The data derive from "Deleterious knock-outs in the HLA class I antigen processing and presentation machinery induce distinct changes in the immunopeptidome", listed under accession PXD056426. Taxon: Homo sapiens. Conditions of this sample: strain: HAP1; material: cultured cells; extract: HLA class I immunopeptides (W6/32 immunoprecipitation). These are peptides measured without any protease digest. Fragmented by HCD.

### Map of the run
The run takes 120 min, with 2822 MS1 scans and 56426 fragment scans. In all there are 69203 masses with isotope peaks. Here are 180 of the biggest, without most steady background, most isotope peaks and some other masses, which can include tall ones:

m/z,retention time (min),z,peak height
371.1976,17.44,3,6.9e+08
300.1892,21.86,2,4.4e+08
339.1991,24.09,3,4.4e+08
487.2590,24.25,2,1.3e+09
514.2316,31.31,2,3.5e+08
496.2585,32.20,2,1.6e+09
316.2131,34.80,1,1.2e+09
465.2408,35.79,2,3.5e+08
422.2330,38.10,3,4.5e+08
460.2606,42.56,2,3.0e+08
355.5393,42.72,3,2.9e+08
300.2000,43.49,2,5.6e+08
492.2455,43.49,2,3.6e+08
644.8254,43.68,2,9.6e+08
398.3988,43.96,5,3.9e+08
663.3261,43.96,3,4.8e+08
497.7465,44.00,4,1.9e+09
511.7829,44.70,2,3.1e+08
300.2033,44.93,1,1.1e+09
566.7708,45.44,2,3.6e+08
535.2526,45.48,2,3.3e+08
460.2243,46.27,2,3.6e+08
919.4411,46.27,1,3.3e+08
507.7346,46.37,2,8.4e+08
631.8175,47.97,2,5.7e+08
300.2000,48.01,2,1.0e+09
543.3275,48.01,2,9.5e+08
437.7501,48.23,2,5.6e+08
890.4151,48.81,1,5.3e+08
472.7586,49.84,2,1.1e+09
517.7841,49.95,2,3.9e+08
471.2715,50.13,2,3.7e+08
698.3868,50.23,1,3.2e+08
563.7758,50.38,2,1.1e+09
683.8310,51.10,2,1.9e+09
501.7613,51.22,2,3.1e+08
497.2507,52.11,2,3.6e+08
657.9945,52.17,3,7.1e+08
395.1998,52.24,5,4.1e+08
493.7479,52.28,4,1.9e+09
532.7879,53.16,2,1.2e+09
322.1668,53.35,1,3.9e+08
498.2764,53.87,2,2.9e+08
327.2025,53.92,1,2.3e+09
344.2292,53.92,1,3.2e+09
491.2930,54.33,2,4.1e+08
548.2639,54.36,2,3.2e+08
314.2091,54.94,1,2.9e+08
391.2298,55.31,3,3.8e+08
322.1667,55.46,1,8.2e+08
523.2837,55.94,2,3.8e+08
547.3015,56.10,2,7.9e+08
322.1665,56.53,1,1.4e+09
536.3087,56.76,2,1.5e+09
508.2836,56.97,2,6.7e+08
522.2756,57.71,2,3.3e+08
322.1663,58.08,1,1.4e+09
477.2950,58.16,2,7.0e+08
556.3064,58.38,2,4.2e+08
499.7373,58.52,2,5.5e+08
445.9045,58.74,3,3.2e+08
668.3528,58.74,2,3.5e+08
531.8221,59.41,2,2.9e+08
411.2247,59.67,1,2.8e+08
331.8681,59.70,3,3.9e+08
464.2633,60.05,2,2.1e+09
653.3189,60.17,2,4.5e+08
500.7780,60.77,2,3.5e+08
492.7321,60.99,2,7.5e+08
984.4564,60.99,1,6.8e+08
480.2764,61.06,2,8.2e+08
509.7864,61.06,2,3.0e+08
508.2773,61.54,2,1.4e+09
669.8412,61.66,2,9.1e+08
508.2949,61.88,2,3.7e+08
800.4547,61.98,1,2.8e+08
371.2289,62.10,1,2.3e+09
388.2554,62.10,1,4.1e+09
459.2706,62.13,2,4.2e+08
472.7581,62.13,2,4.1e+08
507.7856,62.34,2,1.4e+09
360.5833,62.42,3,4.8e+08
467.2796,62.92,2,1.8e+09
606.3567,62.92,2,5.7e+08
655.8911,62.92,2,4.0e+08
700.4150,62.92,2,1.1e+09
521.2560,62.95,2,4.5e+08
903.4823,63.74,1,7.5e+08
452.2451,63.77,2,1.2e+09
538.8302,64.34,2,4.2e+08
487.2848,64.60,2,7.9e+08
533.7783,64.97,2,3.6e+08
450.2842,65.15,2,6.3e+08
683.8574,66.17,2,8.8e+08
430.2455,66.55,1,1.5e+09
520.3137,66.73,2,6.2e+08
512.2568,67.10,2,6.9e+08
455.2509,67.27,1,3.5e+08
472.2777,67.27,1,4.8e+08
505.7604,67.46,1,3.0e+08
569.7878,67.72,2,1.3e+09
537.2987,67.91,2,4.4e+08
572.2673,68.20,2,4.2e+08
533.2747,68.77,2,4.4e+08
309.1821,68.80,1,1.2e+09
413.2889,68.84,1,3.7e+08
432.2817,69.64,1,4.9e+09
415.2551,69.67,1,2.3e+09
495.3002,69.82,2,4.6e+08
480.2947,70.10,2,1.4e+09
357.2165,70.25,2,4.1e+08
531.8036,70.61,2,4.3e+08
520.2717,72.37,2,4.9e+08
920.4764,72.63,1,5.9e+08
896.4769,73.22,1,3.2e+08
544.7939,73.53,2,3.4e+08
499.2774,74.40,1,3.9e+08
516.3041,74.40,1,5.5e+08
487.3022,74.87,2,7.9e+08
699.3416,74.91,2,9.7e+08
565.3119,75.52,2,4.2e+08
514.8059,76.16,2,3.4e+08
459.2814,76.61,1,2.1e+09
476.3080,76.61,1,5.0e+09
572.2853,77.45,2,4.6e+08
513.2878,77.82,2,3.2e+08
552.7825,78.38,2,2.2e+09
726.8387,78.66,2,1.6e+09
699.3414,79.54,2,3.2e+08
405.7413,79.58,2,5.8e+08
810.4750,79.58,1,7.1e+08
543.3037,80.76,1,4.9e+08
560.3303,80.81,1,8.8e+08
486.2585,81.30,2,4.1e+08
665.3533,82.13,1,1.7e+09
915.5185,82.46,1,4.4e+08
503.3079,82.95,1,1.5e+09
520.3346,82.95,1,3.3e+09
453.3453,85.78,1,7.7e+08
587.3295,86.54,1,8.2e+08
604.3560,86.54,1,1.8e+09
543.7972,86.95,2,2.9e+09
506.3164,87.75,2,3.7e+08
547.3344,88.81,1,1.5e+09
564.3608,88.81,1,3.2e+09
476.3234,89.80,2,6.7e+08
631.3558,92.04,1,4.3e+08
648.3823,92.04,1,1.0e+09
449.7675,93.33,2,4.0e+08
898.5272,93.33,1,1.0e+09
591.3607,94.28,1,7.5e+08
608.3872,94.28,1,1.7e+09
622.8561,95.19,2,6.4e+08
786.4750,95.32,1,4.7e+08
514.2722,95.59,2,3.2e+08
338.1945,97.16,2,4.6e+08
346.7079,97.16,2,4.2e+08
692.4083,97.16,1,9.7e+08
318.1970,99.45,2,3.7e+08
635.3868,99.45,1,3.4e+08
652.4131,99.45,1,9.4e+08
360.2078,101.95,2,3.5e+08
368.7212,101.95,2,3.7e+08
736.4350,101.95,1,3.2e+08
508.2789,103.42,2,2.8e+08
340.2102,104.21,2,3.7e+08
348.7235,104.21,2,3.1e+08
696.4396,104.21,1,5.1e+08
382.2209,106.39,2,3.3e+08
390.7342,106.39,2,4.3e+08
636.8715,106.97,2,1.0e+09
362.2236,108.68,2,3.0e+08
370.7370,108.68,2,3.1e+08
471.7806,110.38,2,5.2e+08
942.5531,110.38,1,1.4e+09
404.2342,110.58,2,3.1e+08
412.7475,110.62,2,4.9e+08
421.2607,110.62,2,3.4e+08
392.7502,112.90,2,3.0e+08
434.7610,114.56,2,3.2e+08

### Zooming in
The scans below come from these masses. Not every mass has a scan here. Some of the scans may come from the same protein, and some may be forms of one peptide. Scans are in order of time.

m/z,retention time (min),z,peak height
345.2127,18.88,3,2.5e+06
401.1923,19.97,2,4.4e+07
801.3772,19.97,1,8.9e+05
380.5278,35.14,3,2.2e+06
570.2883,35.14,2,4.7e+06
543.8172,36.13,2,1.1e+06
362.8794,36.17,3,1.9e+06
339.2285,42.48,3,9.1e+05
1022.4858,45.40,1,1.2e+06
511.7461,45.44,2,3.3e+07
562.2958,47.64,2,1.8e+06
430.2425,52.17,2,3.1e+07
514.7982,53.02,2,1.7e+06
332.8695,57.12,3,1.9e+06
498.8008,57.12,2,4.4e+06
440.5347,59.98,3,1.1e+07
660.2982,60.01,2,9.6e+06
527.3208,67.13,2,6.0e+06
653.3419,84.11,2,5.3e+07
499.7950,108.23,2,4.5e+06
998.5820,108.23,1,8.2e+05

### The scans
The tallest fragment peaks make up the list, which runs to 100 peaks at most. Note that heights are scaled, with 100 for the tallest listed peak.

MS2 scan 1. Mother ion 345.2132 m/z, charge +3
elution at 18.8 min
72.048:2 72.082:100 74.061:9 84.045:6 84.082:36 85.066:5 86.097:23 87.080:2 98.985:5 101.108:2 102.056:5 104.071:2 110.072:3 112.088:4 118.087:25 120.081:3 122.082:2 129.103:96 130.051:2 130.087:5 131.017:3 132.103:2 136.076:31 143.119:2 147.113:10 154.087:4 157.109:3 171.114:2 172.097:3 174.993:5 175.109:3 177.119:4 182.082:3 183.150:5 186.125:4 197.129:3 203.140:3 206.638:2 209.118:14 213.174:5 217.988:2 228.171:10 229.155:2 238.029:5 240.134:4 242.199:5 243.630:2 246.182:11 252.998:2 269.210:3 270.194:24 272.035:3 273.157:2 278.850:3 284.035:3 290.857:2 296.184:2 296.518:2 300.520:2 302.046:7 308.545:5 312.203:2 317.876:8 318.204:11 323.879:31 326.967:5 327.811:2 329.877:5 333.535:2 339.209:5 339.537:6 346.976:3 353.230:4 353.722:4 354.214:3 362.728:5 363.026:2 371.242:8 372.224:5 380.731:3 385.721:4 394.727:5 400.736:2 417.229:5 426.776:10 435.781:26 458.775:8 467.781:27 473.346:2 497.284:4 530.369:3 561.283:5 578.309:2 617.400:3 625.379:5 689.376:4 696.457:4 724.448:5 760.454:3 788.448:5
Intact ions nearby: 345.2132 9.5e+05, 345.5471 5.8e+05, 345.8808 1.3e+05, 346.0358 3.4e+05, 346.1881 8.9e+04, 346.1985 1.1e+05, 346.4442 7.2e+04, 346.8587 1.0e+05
Assignment: RLM[Oxidation]SGKVKV (confidence 99%)
Source protein: Heterogeneous nuclear ribonucleoprotein Q (SYNCRIP, O60506) (or a close relative)
Identified fragments: 72.082 (imm. V) | 84.082 (imm. K-NH3) | 86.097 (imm. L/I) | 101.108 (imm. K) | 112.088 (imm. R-NH3) | 118.087 (y1) | 209.118 (b3^2+) | 228.171 (y2-H2O) | 229.155 (y2-NH3) | 242.199 (a2) | 243.630 (b4-H2O^2+) | 246.182 (y2) | 270.194 (b2) | 273.157 (internal SGK) | 323.879 (precursor-CH4SO^3+) | 339.209 (precursor-H2O^3+) | 339.537 (precursor-NH3^3+) | 353.230 (b3-CH4SO) | 372.224 (internal SGKV) | 385.721 (b7-H2O^2+) | 394.727 (b7^2+) | 417.229 (b3) | 458.775 (b8^2+) | 473.346 (y4) | 497.284 (b5-CH4SO) | 530.369 (y5) | 561.283 (b5) | 617.400 (y6) | 625.379 (b6-CH4SO) | 689.376 (b6) | 724.448 (b7-CH4SO) | 760.454 (a7) | 788.448 (b7)

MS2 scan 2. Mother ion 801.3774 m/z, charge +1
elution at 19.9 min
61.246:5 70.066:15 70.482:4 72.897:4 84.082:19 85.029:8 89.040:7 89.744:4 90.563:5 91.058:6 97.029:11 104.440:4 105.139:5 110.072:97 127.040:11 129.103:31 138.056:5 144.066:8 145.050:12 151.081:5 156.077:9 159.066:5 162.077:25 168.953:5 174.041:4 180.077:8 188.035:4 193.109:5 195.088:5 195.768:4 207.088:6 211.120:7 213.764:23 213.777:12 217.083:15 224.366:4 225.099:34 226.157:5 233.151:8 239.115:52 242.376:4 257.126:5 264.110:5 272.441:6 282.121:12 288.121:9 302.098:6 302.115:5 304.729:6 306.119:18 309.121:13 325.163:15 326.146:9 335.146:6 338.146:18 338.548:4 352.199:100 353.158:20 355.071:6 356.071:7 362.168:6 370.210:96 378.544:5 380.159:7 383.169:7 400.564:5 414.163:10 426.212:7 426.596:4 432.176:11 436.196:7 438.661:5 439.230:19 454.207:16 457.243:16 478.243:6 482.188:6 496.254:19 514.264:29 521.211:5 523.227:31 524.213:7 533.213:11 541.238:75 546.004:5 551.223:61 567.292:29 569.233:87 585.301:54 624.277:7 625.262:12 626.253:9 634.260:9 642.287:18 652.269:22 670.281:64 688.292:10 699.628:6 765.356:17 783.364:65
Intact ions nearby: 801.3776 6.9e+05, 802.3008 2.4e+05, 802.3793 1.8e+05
Assignment: SEAGSHTI (confidence 50%); else SEAGSHTL (confidence 50%)
Source protein: HLA class I histocompatibility antigen, A alpha chain (HLA-A, P04439) (or a close relative)
Identified fragments for the first candidate: 110.072 (imm. H) | 207.088 (internal SH-H2O) | 211.120 (internal HT-CO) | 217.083 (b2) | 225.099 (internal SH) | 233.151 (y2) | 239.115 (internal HT) | 264.110 (internal GSH-H2O) | 282.121 (internal GSH) | 288.121 (b3) | 326.146 (internal SHT) | 352.199 (y3-H2O) | 353.158 (internal AGSH) | 370.210 (y3) | 383.169 (internal GSHT) | 414.163 (b5-H2O) | 432.176 (b5) | 439.230 (y4-H2O) | 457.243 (y4) | 496.254 (y5-H2O) | 514.264 (y5) | 541.238 (a6) | 551.223 (b6-H2O) | 567.292 (y6-H2O) | 569.233 (b6) | 585.301 (y6) | 642.287 (a7) | 652.269 (b7-H2O) | 670.281 (b7) | 783.364 (precursor-H2O)

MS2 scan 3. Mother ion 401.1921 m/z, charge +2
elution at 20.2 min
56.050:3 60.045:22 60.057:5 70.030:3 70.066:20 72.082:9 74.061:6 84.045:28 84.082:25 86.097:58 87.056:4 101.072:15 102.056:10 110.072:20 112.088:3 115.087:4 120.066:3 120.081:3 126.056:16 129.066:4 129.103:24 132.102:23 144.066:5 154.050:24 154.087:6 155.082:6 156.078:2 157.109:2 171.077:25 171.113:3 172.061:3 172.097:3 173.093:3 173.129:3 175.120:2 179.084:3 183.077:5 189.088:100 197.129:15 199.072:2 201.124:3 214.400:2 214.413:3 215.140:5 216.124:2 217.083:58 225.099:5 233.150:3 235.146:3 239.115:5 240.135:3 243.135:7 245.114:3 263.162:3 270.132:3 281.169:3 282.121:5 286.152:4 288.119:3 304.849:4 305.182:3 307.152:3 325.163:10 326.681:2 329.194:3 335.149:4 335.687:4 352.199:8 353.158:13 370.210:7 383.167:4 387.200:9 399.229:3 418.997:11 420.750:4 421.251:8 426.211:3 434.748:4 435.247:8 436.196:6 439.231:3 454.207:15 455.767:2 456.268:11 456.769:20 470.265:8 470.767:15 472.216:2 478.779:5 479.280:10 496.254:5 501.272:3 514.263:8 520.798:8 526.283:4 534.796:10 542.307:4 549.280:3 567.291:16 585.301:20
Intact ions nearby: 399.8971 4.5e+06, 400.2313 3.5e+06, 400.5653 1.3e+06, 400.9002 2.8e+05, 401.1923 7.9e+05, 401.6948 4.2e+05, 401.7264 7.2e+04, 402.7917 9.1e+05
Assignment: SEAGSHTI (confidence 50%); else SEAGSHTL (confidence 50%)
Source protein: HLA class I histocompatibility antigen, A alpha chain (HLA-A, P04439) (or a close relative)
Identified fragments for the first candidate: 60.045 (a1) | 74.061 (imm. T) | 84.045 (imm. E-H2O) | 86.097 (imm. L/I) | 102.056 (imm. E) | 110.072 (imm. H) | 132.102 (y1) | 189.088 (a2) | 199.072 (b2-H2O) | 215.140 (y2-H2O) | 217.083 (b2) | 233.150 (y2) | 282.121 (internal GSH) | 288.119 (b3) | 352.199 (y3-H2O) | 353.158 (internal AGSH) | 370.210 (y3) | 383.167 (internal GSHT) | 439.231 (y4-H2O) | 496.254 (y5-H2O) | 514.263 (y5) | 567.291 (y6-H2O) | 585.301 (y6)

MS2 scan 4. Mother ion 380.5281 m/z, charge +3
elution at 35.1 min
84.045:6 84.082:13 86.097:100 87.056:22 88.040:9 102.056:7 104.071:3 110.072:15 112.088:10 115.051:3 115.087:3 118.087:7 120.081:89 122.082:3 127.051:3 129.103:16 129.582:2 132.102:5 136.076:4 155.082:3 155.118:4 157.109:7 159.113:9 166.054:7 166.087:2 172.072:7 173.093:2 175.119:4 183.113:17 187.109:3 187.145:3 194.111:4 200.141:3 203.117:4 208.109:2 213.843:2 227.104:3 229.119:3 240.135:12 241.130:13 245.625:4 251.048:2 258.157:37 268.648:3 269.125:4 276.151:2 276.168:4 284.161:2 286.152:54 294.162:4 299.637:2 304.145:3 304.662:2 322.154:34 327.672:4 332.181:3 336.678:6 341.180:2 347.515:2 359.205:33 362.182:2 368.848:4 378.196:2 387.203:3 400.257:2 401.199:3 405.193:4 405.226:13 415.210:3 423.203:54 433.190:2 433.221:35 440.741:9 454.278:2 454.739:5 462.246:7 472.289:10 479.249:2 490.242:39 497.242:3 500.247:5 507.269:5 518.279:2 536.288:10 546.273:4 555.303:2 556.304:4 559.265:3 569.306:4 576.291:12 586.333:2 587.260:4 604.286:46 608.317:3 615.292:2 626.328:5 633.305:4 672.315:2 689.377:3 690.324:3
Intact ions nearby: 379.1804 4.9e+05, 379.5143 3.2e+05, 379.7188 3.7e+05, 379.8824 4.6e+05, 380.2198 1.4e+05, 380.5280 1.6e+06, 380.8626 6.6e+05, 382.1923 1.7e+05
Assignment: REFGNLTRM[Oxidation] (confidence 99%)
Source protein: Cytochrome b-c1 complex subunit 8 (UQCRQ, O14949)
Identified fragments: 84.045 (imm. E-H2O) | 86.097 (imm. L/I) | 87.056 (imm. N) | 102.056 (imm. E) | 112.088 (imm. R-NH3) | 120.081 (imm. F) | 166.054 (y1) | 172.072 (internal GN) | 208.109 (b3-H2O^2+) | 245.625 (b4^2+) | 258.157 (a2) | 268.648 (y4^2+) | 269.125 (b2-NH3) | 286.152 (b2) | 304.145 (y2-H2O) | 322.154 (y2) | 359.205 (y3-CH4SO) | 401.199 (b7-NH3^2+) | 405.193 (y3-H2O) | 405.226 (a3) | 415.210 (b3-H2O) | 423.203 (y3) | 433.221 (b3) | 462.246 (a4) | 472.289 (y4-CH4SO) | 479.249 (b8-NH3^2+) | 490.242 (b4) | 518.279 (y4-H2O) | 536.288 (y4) | 576.291 (a5) | 586.333 (y5-CH4SO) | 587.260 (b5-NH3) | 604.286 (b5) | 633.305 (y5-NH3) | 690.324 (y6-NH3)

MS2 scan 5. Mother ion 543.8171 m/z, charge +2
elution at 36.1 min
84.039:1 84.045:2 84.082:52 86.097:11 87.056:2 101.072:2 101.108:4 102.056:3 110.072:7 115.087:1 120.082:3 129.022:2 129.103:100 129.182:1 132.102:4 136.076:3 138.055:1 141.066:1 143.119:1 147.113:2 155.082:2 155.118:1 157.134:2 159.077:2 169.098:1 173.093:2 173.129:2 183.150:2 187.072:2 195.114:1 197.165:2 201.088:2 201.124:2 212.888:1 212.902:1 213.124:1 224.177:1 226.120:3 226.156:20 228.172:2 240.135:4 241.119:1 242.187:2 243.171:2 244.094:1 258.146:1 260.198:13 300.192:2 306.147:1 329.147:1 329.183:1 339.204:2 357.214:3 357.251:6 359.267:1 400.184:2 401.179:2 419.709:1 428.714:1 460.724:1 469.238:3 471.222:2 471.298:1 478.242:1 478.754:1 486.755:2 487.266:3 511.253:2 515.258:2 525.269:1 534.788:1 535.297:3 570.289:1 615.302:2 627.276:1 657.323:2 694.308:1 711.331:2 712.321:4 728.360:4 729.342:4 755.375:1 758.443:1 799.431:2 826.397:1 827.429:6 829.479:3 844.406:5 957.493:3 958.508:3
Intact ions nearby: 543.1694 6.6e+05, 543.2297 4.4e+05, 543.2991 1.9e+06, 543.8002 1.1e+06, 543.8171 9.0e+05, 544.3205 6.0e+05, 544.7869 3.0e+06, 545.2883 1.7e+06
Assignment: KEAAQEAVKL (confidence 99%)
Source protein: Heterogeneous nuclear ribonucleoprotein Q (SYNCRIP, O60506) (or a close relative)
Identified fragments: 84.045 (imm. E-H2O) | 84.082 (imm. K-NH3) | 86.097 (imm. L/I) | 101.072 (imm. Q) | 101.108 (a1) | 102.056 (imm. E) | 132.102 (y1) | 240.135 (b2-H2O) | 241.119 (b2-NH3) | 243.171 (y2-NH3) | 258.146 (b2) | 260.198 (y2) | 329.183 (b3) | 359.267 (y3) | 511.253 (b5-NH3) | 535.297 (precursor-NH3^2+) | 657.323 (b6) | 711.331 (b7-NH3) | 728.360 (b7) | 758.443 (y7) | 799.431 (a8) | 827.429 (b8) | 829.479 (y8)
Looks chimeric with: KLDEENPKI [z=2] - 242.187 (b2) | 357.214 (b3) | 357.251 (y3) | 471.298 (y4) | 615.302 (b5) | 729.342 (b6) | 826.397 (b7) | 844.406 (y7) | 957.493 (y8)

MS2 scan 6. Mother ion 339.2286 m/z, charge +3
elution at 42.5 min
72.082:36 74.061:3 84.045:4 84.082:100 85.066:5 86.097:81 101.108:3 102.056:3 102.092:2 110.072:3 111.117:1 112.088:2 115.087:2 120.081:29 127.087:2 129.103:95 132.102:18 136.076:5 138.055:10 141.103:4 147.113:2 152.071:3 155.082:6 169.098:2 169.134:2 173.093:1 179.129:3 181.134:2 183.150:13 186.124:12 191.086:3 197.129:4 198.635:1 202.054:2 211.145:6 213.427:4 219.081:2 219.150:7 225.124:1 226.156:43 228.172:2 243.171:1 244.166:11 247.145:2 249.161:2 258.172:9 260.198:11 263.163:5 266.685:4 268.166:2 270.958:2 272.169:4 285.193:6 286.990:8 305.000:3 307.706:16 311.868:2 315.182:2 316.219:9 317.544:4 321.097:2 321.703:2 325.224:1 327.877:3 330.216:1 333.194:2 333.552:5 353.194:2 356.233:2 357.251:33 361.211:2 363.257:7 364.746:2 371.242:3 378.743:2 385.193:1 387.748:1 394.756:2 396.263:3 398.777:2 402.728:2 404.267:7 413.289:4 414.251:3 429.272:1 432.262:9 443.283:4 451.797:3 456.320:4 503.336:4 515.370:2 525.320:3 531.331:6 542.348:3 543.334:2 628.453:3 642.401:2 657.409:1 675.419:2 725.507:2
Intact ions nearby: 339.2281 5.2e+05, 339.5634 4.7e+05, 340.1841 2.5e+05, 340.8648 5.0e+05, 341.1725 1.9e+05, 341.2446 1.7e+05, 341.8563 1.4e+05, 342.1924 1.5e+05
Assignment: KVGKFVPKI (confidence 99%)
Source protein: Protein FAM83H (FAM83H, Q6ZRV2)
Identified fragments: 72.082 (imm. V) | 84.082 (imm. K-NH3) | 86.097 (imm. L/I) | 101.108 (a1) | 120.081 (imm. F) | 132.102 (y1) | 179.129 (y3^2+) | 198.635 (b4-NH3^2+) | 211.145 (b2-NH3) | 228.172 (b2) | 243.171 (y2-NH3) | 260.198 (y2) | 268.166 (b3-NH3) | 272.169 (b5-NH3^2+) | 285.193 (b3) | 321.703 (b6-NH3^2+) | 325.224 (internal VPK) | 330.216 (b6^2+) | 333.194 (internal GKF) | 333.552 (precursor-NH3^3+) | 357.251 (y3) | 378.743 (b7^2+) | 394.756 (y7^2+) | 396.263 (b4-NH3) | 413.289 (b4) | 432.262 (internal VGKF) | 456.320 (y4) | 542.348 (b5-H2O) | 543.334 (b5-NH3) | 642.401 (b6-NH3)

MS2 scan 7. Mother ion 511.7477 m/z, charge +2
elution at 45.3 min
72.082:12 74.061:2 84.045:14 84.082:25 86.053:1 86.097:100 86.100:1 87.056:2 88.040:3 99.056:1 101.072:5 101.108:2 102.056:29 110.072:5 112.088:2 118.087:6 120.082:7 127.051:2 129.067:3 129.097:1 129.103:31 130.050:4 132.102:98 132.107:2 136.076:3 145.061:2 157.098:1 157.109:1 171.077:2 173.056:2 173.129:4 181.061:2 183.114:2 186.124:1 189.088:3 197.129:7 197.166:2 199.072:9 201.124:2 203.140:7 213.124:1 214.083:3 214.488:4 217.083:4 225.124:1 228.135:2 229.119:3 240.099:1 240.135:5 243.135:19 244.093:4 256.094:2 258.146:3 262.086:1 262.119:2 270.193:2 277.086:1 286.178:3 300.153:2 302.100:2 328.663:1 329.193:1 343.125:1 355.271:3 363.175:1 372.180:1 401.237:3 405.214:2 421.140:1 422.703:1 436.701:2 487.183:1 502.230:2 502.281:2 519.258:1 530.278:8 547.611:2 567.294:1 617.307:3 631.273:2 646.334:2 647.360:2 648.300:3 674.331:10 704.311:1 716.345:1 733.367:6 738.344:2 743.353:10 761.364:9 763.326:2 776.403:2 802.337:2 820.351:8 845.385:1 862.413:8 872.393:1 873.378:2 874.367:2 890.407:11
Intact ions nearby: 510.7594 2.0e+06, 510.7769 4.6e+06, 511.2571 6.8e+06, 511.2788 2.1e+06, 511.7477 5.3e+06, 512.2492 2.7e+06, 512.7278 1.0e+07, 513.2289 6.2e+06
Assignment: KEFNEDGAL (confidence 99%)
Source protein: Heterogeneous nuclear ribonucleoprotein Q (SYNCRIP, O60506)
Identified fragments: 84.045 (imm. E-H2O) | 84.082 (imm. K-NH3) | 86.097 (imm. L/I) | 87.056 (imm. N) | 88.040 (imm. D) | 101.072 (internal GA-CO) | 101.108 (a1) | 102.056 (imm. E) | 120.082 (imm. F) | 129.067 (internal GA) | 132.102 (y1) | 145.061 (internal DG-CO) | 173.056 (internal DG) | 203.140 (y2) | 240.135 (b2-H2O) | 244.093 (internal NE) | 258.146 (b2) | 262.119 (internal FN) | 302.100 (internal EDG) | 405.214 (b3) | 502.230 (b4-NH3) | 519.258 (b4) | 631.273 (b5-NH3) | 648.300 (b5) | 763.326 (b6) | 802.337 (b7-H2O) | 820.351 (b7) | 873.378 (b8-H2O) | 874.367 (b8-NH3)

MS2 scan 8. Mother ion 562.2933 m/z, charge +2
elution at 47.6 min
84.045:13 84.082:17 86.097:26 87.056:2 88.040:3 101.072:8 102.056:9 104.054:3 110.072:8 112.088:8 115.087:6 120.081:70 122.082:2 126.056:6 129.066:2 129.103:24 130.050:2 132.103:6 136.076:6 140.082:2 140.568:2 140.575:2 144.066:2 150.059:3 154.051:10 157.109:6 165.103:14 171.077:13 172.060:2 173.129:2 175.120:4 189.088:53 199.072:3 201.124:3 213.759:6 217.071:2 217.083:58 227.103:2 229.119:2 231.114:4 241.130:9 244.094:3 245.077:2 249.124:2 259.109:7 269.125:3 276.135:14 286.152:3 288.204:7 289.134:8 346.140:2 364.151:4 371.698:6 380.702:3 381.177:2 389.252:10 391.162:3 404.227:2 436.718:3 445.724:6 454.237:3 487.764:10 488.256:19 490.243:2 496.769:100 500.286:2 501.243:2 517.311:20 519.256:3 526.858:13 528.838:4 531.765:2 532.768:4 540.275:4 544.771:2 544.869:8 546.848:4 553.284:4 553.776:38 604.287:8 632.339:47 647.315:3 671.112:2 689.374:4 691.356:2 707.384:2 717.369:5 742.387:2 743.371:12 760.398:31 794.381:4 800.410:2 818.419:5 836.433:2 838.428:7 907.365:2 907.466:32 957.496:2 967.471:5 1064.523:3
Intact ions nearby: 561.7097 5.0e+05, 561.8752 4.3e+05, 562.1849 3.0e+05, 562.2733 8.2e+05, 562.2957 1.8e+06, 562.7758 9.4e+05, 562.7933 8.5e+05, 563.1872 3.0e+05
Relative to scan 4, the neutral mass is about 15.99 Da lighter. Recurring here: scan 4's b2, b4 and b5. Shifted by that mass: scan 4's y1 to 150.059.
Assignment: REFGNLTRM (confidence 99%)
Source protein: Cytochrome b-c1 complex subunit 8 (UQCRQ, O14949)
Identified fragments: 84.045 (imm. E-H2O) | 86.097 (imm. L/I) | 87.056 (imm. N) | 102.056 (imm. E) | 104.054 (imm. M) | 112.088 (imm. R-NH3) | 120.081 (imm. F) | 150.059 (y1) | 269.125 (b2-NH3) | 286.152 (b2) | 289.134 (y2-NH3) | 487.764 (b8^2+) | 490.243 (b4) | 553.284 (precursor-H2O^2+) | 553.776 (precursor-NH3^2+) | 604.287 (b5) | 689.374 (a6) | 691.356 (y6) | 717.369 (b6) | 800.410 (b7-H2O) | 818.419 (b7) | 838.428 (y7) | 957.496 (b8-NH3) | 967.471 (y8)

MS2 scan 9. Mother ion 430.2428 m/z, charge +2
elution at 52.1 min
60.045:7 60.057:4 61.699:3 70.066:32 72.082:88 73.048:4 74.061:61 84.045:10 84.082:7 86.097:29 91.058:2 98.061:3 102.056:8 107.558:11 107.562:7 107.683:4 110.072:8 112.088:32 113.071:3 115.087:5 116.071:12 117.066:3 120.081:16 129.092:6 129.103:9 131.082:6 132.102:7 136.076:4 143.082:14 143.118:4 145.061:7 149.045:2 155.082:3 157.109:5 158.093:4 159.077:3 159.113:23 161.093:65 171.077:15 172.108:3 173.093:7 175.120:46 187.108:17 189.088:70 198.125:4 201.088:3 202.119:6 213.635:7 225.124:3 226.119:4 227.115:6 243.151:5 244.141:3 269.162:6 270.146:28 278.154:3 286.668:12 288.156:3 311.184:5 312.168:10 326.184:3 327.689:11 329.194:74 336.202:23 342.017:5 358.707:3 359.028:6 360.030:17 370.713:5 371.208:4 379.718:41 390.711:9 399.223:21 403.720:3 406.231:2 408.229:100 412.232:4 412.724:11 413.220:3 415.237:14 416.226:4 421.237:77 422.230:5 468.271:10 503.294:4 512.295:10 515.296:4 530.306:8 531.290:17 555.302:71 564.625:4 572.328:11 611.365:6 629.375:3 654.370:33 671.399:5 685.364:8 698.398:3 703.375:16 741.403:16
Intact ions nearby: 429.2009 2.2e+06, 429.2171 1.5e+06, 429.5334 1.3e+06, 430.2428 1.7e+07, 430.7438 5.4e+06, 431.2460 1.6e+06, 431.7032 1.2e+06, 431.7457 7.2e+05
Assignment: TSVSRPGR (confidence 95%)
Source protein: HLA class I histocompatibility antigen, A alpha chain (HLA-A, P04439) (or a close relative)
Identified fragments: 60.045 (imm. S) | 70.066 (imm. P) | 72.082 (imm. V) | 74.061 (a1) | 112.088 (imm. R-NH3) | 155.082 (internal PG) | 157.109 (y1-H2O) | 158.093 (y1-NH3) | 159.113 (internal SV-CO) | 161.093 (a2) | 171.077 (b2-H2O) | 175.120 (y1) | 187.108 (internal SV) | 189.088 (b2) | 243.151 (y4^2+) | 244.141 (internal SR) | 270.146 (b3-H2O) | 278.154 (y5-NH3^2+) | 286.668 (y5^2+) | 288.156 (b3) | 311.184 (y3-H2O) | 312.168 (y3-NH3) | 327.689 (y6-NH3^2+) | 329.194 (y3) | 336.202 (y6^2+) | 370.713 (y7-H2O^2+) | 371.208 (y7-NH3^2+) | 379.718 (y7^2+) | 421.237 (precursor-H2O^2+) | 468.271 (y4-NH3) | 503.294 (a5) | 531.290 (b5) | 555.302 (y5-NH3) | 572.328 (y5) | 654.370 (y6-NH3) | 671.399 (y6) | 685.364 (b7) | 741.403 (y7-NH3)

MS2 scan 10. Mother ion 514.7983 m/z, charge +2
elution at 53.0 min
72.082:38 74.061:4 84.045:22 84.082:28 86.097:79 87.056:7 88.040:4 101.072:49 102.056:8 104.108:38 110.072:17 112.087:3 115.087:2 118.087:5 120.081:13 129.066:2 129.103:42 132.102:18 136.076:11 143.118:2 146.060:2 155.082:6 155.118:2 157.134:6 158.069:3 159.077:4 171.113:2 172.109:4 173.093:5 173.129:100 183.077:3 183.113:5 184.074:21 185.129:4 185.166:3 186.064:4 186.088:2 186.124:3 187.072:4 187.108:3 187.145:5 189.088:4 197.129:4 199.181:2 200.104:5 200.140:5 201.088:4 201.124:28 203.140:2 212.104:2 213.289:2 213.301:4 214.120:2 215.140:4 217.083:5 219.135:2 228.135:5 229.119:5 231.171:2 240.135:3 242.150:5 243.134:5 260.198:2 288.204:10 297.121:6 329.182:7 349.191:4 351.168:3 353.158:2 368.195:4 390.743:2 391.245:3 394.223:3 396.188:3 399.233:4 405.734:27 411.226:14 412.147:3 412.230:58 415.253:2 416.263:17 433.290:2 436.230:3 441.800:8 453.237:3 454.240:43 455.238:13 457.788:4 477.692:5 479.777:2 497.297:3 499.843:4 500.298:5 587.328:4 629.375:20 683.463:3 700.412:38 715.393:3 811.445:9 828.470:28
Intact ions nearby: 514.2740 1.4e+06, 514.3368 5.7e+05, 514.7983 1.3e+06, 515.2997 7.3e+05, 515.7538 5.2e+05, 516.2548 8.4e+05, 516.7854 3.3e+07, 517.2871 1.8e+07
Assignment: SLQANVQRL (confidence 99%)
Source protein: Large ribosomal subunit protein eL13 (RPL13, P26373)
Identified fragments: 72.082 (imm. V) | 84.045 (imm. Q-NH3) | 86.097 (imm. L/I) | 87.056 (imm. N) | 101.072 (imm. Q) | 112.087 (imm. R-NH3) | 132.102 (y1) | 173.129 (a2) | 183.113 (b2-H2O) | 201.124 (b2) | 288.204 (y2) | 329.182 (b3) | 399.233 (y3-NH3) | 416.263 (y3) | 629.375 (y5) | 700.412 (y6) | 811.445 (y7-NH3) | 828.470 (y7)

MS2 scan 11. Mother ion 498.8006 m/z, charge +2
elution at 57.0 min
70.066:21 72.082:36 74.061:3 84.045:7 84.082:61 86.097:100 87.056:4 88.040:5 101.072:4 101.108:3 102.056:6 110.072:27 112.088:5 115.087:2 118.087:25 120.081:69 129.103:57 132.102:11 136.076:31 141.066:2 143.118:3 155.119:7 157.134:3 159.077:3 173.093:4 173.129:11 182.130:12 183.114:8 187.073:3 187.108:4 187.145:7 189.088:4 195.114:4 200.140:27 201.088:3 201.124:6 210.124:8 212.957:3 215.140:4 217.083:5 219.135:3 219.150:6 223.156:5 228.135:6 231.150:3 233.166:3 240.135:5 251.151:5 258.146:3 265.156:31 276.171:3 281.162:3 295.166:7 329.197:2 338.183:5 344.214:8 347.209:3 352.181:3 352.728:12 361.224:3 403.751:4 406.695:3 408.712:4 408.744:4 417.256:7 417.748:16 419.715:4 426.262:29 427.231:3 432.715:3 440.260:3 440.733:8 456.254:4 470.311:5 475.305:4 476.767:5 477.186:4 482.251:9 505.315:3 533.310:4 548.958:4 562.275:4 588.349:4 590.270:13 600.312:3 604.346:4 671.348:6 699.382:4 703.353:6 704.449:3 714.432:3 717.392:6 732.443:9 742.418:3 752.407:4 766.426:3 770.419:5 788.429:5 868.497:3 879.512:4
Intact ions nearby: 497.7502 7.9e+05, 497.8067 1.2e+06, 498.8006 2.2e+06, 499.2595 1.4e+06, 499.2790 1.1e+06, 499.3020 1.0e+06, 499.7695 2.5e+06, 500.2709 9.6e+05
Assignment: KAFKGSIFV (confidence 99%)
Source protein: Lupus La protein (SSB, P05455)
Identified fragments: 72.082 (imm. V) | 84.082 (imm. K-NH3) | 86.097 (imm. L/I) | 101.108 (a1) | 118.087 (y1) | 120.081 (imm. F) | 182.130 (b2-H2O) | 183.114 (b2-NH3) | 200.140 (b2) | 240.135 (internal GSI-H2O) | 258.146 (internal GSI) | 265.156 (y2) | 329.197 (b3-H2O) | 347.209 (b3) | 440.260 (b8^2+) | 475.305 (b4) | 704.449 (a7) | 714.432 (b7-H2O) | 732.443 (b7) | 868.497 (y8) | 879.512 (b8)

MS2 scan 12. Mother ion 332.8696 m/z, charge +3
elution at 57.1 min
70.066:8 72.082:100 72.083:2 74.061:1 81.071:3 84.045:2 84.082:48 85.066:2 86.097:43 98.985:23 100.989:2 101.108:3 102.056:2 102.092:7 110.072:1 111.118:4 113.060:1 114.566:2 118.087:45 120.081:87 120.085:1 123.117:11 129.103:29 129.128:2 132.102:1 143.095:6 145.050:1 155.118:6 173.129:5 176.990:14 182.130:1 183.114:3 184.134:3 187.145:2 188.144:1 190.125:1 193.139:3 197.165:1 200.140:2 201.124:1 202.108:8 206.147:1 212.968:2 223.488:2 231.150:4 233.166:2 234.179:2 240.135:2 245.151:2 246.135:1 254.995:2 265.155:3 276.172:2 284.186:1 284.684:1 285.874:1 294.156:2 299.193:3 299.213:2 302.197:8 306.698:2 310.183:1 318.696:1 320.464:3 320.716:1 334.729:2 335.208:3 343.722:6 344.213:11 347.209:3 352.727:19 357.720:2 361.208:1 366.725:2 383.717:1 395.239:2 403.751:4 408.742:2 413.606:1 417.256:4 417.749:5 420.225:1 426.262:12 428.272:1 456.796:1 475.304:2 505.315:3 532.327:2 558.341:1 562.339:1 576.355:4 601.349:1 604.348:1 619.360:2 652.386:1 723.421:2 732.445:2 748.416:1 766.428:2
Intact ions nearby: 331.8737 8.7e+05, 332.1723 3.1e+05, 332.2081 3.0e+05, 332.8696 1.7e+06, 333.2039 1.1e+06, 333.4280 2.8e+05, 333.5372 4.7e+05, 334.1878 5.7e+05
Same neutral mass as scan 11, in a different charge state and at about the same time. Shared peaks include that scan's b2, b3, b4, b7, y1 and y2.
Assignment: KAFKGSIFV (confidence 99%)
Source protein: Lupus La protein (SSB, P05455)
Identified fragments: 72.082 (imm. V) | 84.082 (imm. K-NH3) | 86.097 (imm. L/I) | 101.108 (a1) | 118.087 (y1) | 120.081 (imm. F) | 173.129 (internal SI-CO) | 182.130 (b2-H2O) | 183.114 (b2-NH3) | 200.140 (b2) | 201.124 (internal SI) | 265.155 (y2) | 276.172 (internal FK) | 310.183 (b6^2+) | 347.209 (b3) | 357.720 (b7-H2O^2+) | 366.725 (b7^2+) | 420.225 (internal FKGS) | 475.304 (b4) | 532.327 (b5) | 601.349 (b6-H2O) | 619.360 (b6) | 732.445 (b7)

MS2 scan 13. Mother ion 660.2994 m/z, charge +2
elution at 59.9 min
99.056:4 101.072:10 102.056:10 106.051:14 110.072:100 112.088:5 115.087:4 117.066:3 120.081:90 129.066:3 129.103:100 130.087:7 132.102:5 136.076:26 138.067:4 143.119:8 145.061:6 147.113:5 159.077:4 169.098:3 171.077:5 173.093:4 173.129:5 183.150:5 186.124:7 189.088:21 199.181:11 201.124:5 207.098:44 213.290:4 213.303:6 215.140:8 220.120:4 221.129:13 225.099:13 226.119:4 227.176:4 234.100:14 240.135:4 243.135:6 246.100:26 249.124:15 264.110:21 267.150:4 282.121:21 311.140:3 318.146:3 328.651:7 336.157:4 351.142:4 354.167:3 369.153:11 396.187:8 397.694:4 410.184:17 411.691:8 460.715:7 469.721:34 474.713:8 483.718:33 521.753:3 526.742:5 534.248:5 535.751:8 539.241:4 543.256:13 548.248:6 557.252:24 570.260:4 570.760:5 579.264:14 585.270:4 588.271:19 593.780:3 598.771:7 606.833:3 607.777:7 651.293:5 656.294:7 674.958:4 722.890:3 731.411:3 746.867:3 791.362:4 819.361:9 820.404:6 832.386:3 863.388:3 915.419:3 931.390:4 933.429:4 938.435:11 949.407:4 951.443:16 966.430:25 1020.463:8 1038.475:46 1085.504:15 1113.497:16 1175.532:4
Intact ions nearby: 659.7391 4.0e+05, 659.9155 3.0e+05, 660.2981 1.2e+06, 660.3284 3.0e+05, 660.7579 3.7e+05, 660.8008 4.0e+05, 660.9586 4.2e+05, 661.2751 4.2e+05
Assignment: GSHSMRYFFTS (confidence 99%)
Source protein: HLA class I histocompatibility antigen, A alpha chain (HLA-A, P04439)
Identified fragments: 106.051 (y1) | 110.072 (imm. H) | 112.088 (imm. R-NH3) | 117.066 (a2) | 120.081 (imm. F) | 136.076 (imm. Y) | 145.061 (b2) | 189.088 (y2-H2O) | 207.098 (y2) | 221.129 (internal FT-CO) | 225.099 (internal SH) | 249.124 (internal FT) | 264.110 (b3-H2O) | 282.121 (b3) | 311.140 (internal YF) | 328.651 (b6^2+) | 336.157 (y3-H2O) | 351.142 (b4-H2O) | 354.167 (y3) | 369.153 (b4) | 410.184 (b7^2+) | 474.713 (b8-H2O^2+) | 483.718 (b8^2+) | 548.248 (b9-H2O^2+) | 557.252 (b9^2+) | 579.264 (y9-H2O^2+) | 588.271 (y9^2+) | 598.771 (b10-H2O^2+) | 607.777 (b10^2+) | 651.293 (precursor-H2O^2+) | 656.294 (b6) | 791.362 (a7) | 819.361 (b7) | 820.404 (y6) | 933.429 (y7-H2O) | 938.435 (a8) | 949.407 (b8-NH3) | 951.443 (y7) | 966.430 (b8) | 1020.463 (y8-H2O) | 1038.475 (y8) | 1085.504 (a9) | 1113.497 (b9) | 1175.532 (y9)

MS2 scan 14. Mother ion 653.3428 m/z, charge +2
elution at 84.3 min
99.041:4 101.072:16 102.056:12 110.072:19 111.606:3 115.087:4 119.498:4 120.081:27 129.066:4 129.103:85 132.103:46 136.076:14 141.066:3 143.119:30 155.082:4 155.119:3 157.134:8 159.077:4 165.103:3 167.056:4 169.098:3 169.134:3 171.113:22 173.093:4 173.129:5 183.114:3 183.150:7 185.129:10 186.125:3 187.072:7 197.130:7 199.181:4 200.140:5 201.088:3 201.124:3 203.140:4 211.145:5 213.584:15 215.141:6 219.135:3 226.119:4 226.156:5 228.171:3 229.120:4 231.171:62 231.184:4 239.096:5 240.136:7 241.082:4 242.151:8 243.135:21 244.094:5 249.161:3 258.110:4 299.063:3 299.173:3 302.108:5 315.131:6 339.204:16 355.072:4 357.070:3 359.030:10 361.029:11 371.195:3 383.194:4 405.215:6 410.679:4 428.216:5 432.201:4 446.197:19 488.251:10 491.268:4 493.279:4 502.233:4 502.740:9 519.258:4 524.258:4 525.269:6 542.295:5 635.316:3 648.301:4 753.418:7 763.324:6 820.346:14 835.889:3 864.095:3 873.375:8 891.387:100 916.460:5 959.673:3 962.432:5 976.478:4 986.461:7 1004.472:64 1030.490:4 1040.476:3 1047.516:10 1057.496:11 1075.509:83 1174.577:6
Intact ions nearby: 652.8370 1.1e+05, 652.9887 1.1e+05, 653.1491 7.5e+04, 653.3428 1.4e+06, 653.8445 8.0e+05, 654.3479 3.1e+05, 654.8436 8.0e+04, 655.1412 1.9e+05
Compared with scan 7, this peptide measures about 283.19 Da heavier. Recurring here: scan 7's b3, b4, b5, b6, b7 and y1.
Assignment: KEFNEDGALAVL (confidence 99%)
Source protein: Heterogeneous nuclear ribonucleoprotein Q (SYNCRIP, O60506)
Identified fragments: 101.072 (internal GA-CO) | 102.056 (imm. E) | 120.081 (imm. F) | 129.066 (internal GA) | 132.103 (y1) | 143.119 (internal AV-CO) | 157.134 (internal AL-CO) | 171.113 (internal AV) | 185.129 (internal AL) | 231.171 (y2) | 240.136 (b2-H2O) | 242.151 (internal GAL) | 244.094 (internal NE) | 405.215 (b3) | 410.679 (b7^2+) | 446.197 (b8^2+) | 502.233 (b4-NH3) | 502.740 (b9^2+) | 519.258 (b4) | 648.301 (b5) | 763.324 (b6) | 820.346 (b7) | 873.375 (b8-H2O) | 891.387 (b8) | 976.478 (a9) | 986.461 (b9-H2O) | 1004.472 (b9) | 1047.516 (a10) | 1057.496 (b10-H2O) | 1075.509 (b10) | 1174.577 (b11)

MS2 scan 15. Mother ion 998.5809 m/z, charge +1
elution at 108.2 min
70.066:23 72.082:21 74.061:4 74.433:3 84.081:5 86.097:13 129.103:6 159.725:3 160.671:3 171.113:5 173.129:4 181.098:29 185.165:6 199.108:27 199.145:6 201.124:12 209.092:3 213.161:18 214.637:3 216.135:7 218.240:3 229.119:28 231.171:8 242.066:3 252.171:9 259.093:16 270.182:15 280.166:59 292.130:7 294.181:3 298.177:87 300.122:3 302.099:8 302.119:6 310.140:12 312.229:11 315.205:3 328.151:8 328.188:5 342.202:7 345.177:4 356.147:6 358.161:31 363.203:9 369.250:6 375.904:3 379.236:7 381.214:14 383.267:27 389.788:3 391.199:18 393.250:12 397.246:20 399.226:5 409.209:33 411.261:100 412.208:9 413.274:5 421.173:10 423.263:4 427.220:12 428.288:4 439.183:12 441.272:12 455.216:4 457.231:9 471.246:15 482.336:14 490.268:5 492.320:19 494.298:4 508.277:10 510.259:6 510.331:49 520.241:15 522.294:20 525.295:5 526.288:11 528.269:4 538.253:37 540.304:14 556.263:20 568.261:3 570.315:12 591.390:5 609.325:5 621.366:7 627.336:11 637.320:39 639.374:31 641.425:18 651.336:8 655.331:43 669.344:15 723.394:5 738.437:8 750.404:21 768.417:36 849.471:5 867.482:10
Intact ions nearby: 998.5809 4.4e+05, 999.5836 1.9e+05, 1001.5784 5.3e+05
Assignment: VEEPTVLVL (confidence 99%)
Source protein: Structure-specific endonuclease subunit EME1 (EME1, Q96AY2)
Identified fragments: 70.066 (imm. P) | 72.082 (imm. V) | 74.061 (imm. T) | 86.097 (imm. L/I) | 201.124 (a2) | 213.161 (y2-H2O) | 229.119 (b2) | 231.171 (y2) | 280.166 (internal PTV-H2O) | 298.177 (internal PTV) | 310.140 (internal EPT-H2O) | 312.229 (internal VLV) | 328.151 (internal EPT) | 356.147 (internal EEP) | 358.161 (b3) | 411.261 (internal PTVL) | 413.274 (internal TVLV) | 427.220 (a4) | 455.216 (b4) | 510.331 (internal PTVLV) | 528.269 (a5) | 538.253 (b5-H2O) | 556.263 (b5) | 627.336 (a6) | 637.320 (b6-H2O) | 641.425 (y6) | 655.331 (b6) | 750.404 (b7-H2O) | 768.417 (b7) | 849.471 (b8-H2O) | 867.482 (b8)

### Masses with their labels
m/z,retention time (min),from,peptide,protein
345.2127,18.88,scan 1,RLM[Oxidation]SGKVKV,SYNCRIP (or a close relative)
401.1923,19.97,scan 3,SEAGSHTI (I or L uncertain),HLA-A (or a close relative)
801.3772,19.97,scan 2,SEAGSHTI (I or L uncertain),HLA-A (or a close relative)
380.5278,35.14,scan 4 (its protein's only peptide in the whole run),REFGNLTRM[Oxidation],UQCRQ (rests on one peptide)
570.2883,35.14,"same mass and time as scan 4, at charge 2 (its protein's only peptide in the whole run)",REFGNLTRM[Oxidation],UQCRQ (rests on one peptide)
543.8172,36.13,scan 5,KEAAQEAVKL,SYNCRIP (or a close relative)
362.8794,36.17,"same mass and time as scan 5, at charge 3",KEAAQEAVKL,SYNCRIP (or a close relative)
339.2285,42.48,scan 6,KVGKFVPKI,FAM83H
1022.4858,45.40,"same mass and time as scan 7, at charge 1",KEFNEDGAL,SYNCRIP
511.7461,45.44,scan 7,KEFNEDGAL,SYNCRIP
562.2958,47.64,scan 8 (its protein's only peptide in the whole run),REFGNLTRM,UQCRQ (rests on one peptide)
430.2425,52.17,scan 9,TSVSRPGR,HLA-A (or a close relative)
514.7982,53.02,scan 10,SLQANVQRL,RPL13
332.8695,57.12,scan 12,KAFKGSIFV,SSB
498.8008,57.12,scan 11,KAFKGSIFV,SSB
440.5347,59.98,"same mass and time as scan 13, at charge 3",GSHSMRYFFTS,HLA-A
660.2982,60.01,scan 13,GSHSMRYFFTS,HLA-A
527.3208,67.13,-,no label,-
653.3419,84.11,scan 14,KEFNEDGALAVL,SYNCRIP
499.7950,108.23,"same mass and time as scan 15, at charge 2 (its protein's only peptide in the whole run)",VEEPTVLVL,EME1 (rests on one peptide)
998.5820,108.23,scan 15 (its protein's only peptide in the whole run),VEEPTVLVL,EME1 (rests on one peptide)

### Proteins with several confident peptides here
- Scans 1, 5, 7 and 14: 4 peptides of Heterogeneous nuclear ribonucleoprotein Q (SYNCRIP, O60506). These scans cover residues 66-77, 213-222 and 305-313 of its 623 residues. 2 of the peptides could also come from a close relative.
- Scans 2, 3, 9 and 13: 3 peptides of HLA class I histocompatibility antigen, A alpha chain (HLA-A, P04439). These scans cover residues 25-41 and 112-119 of its 365 residues. 2 of the peptides could also come from a close relative.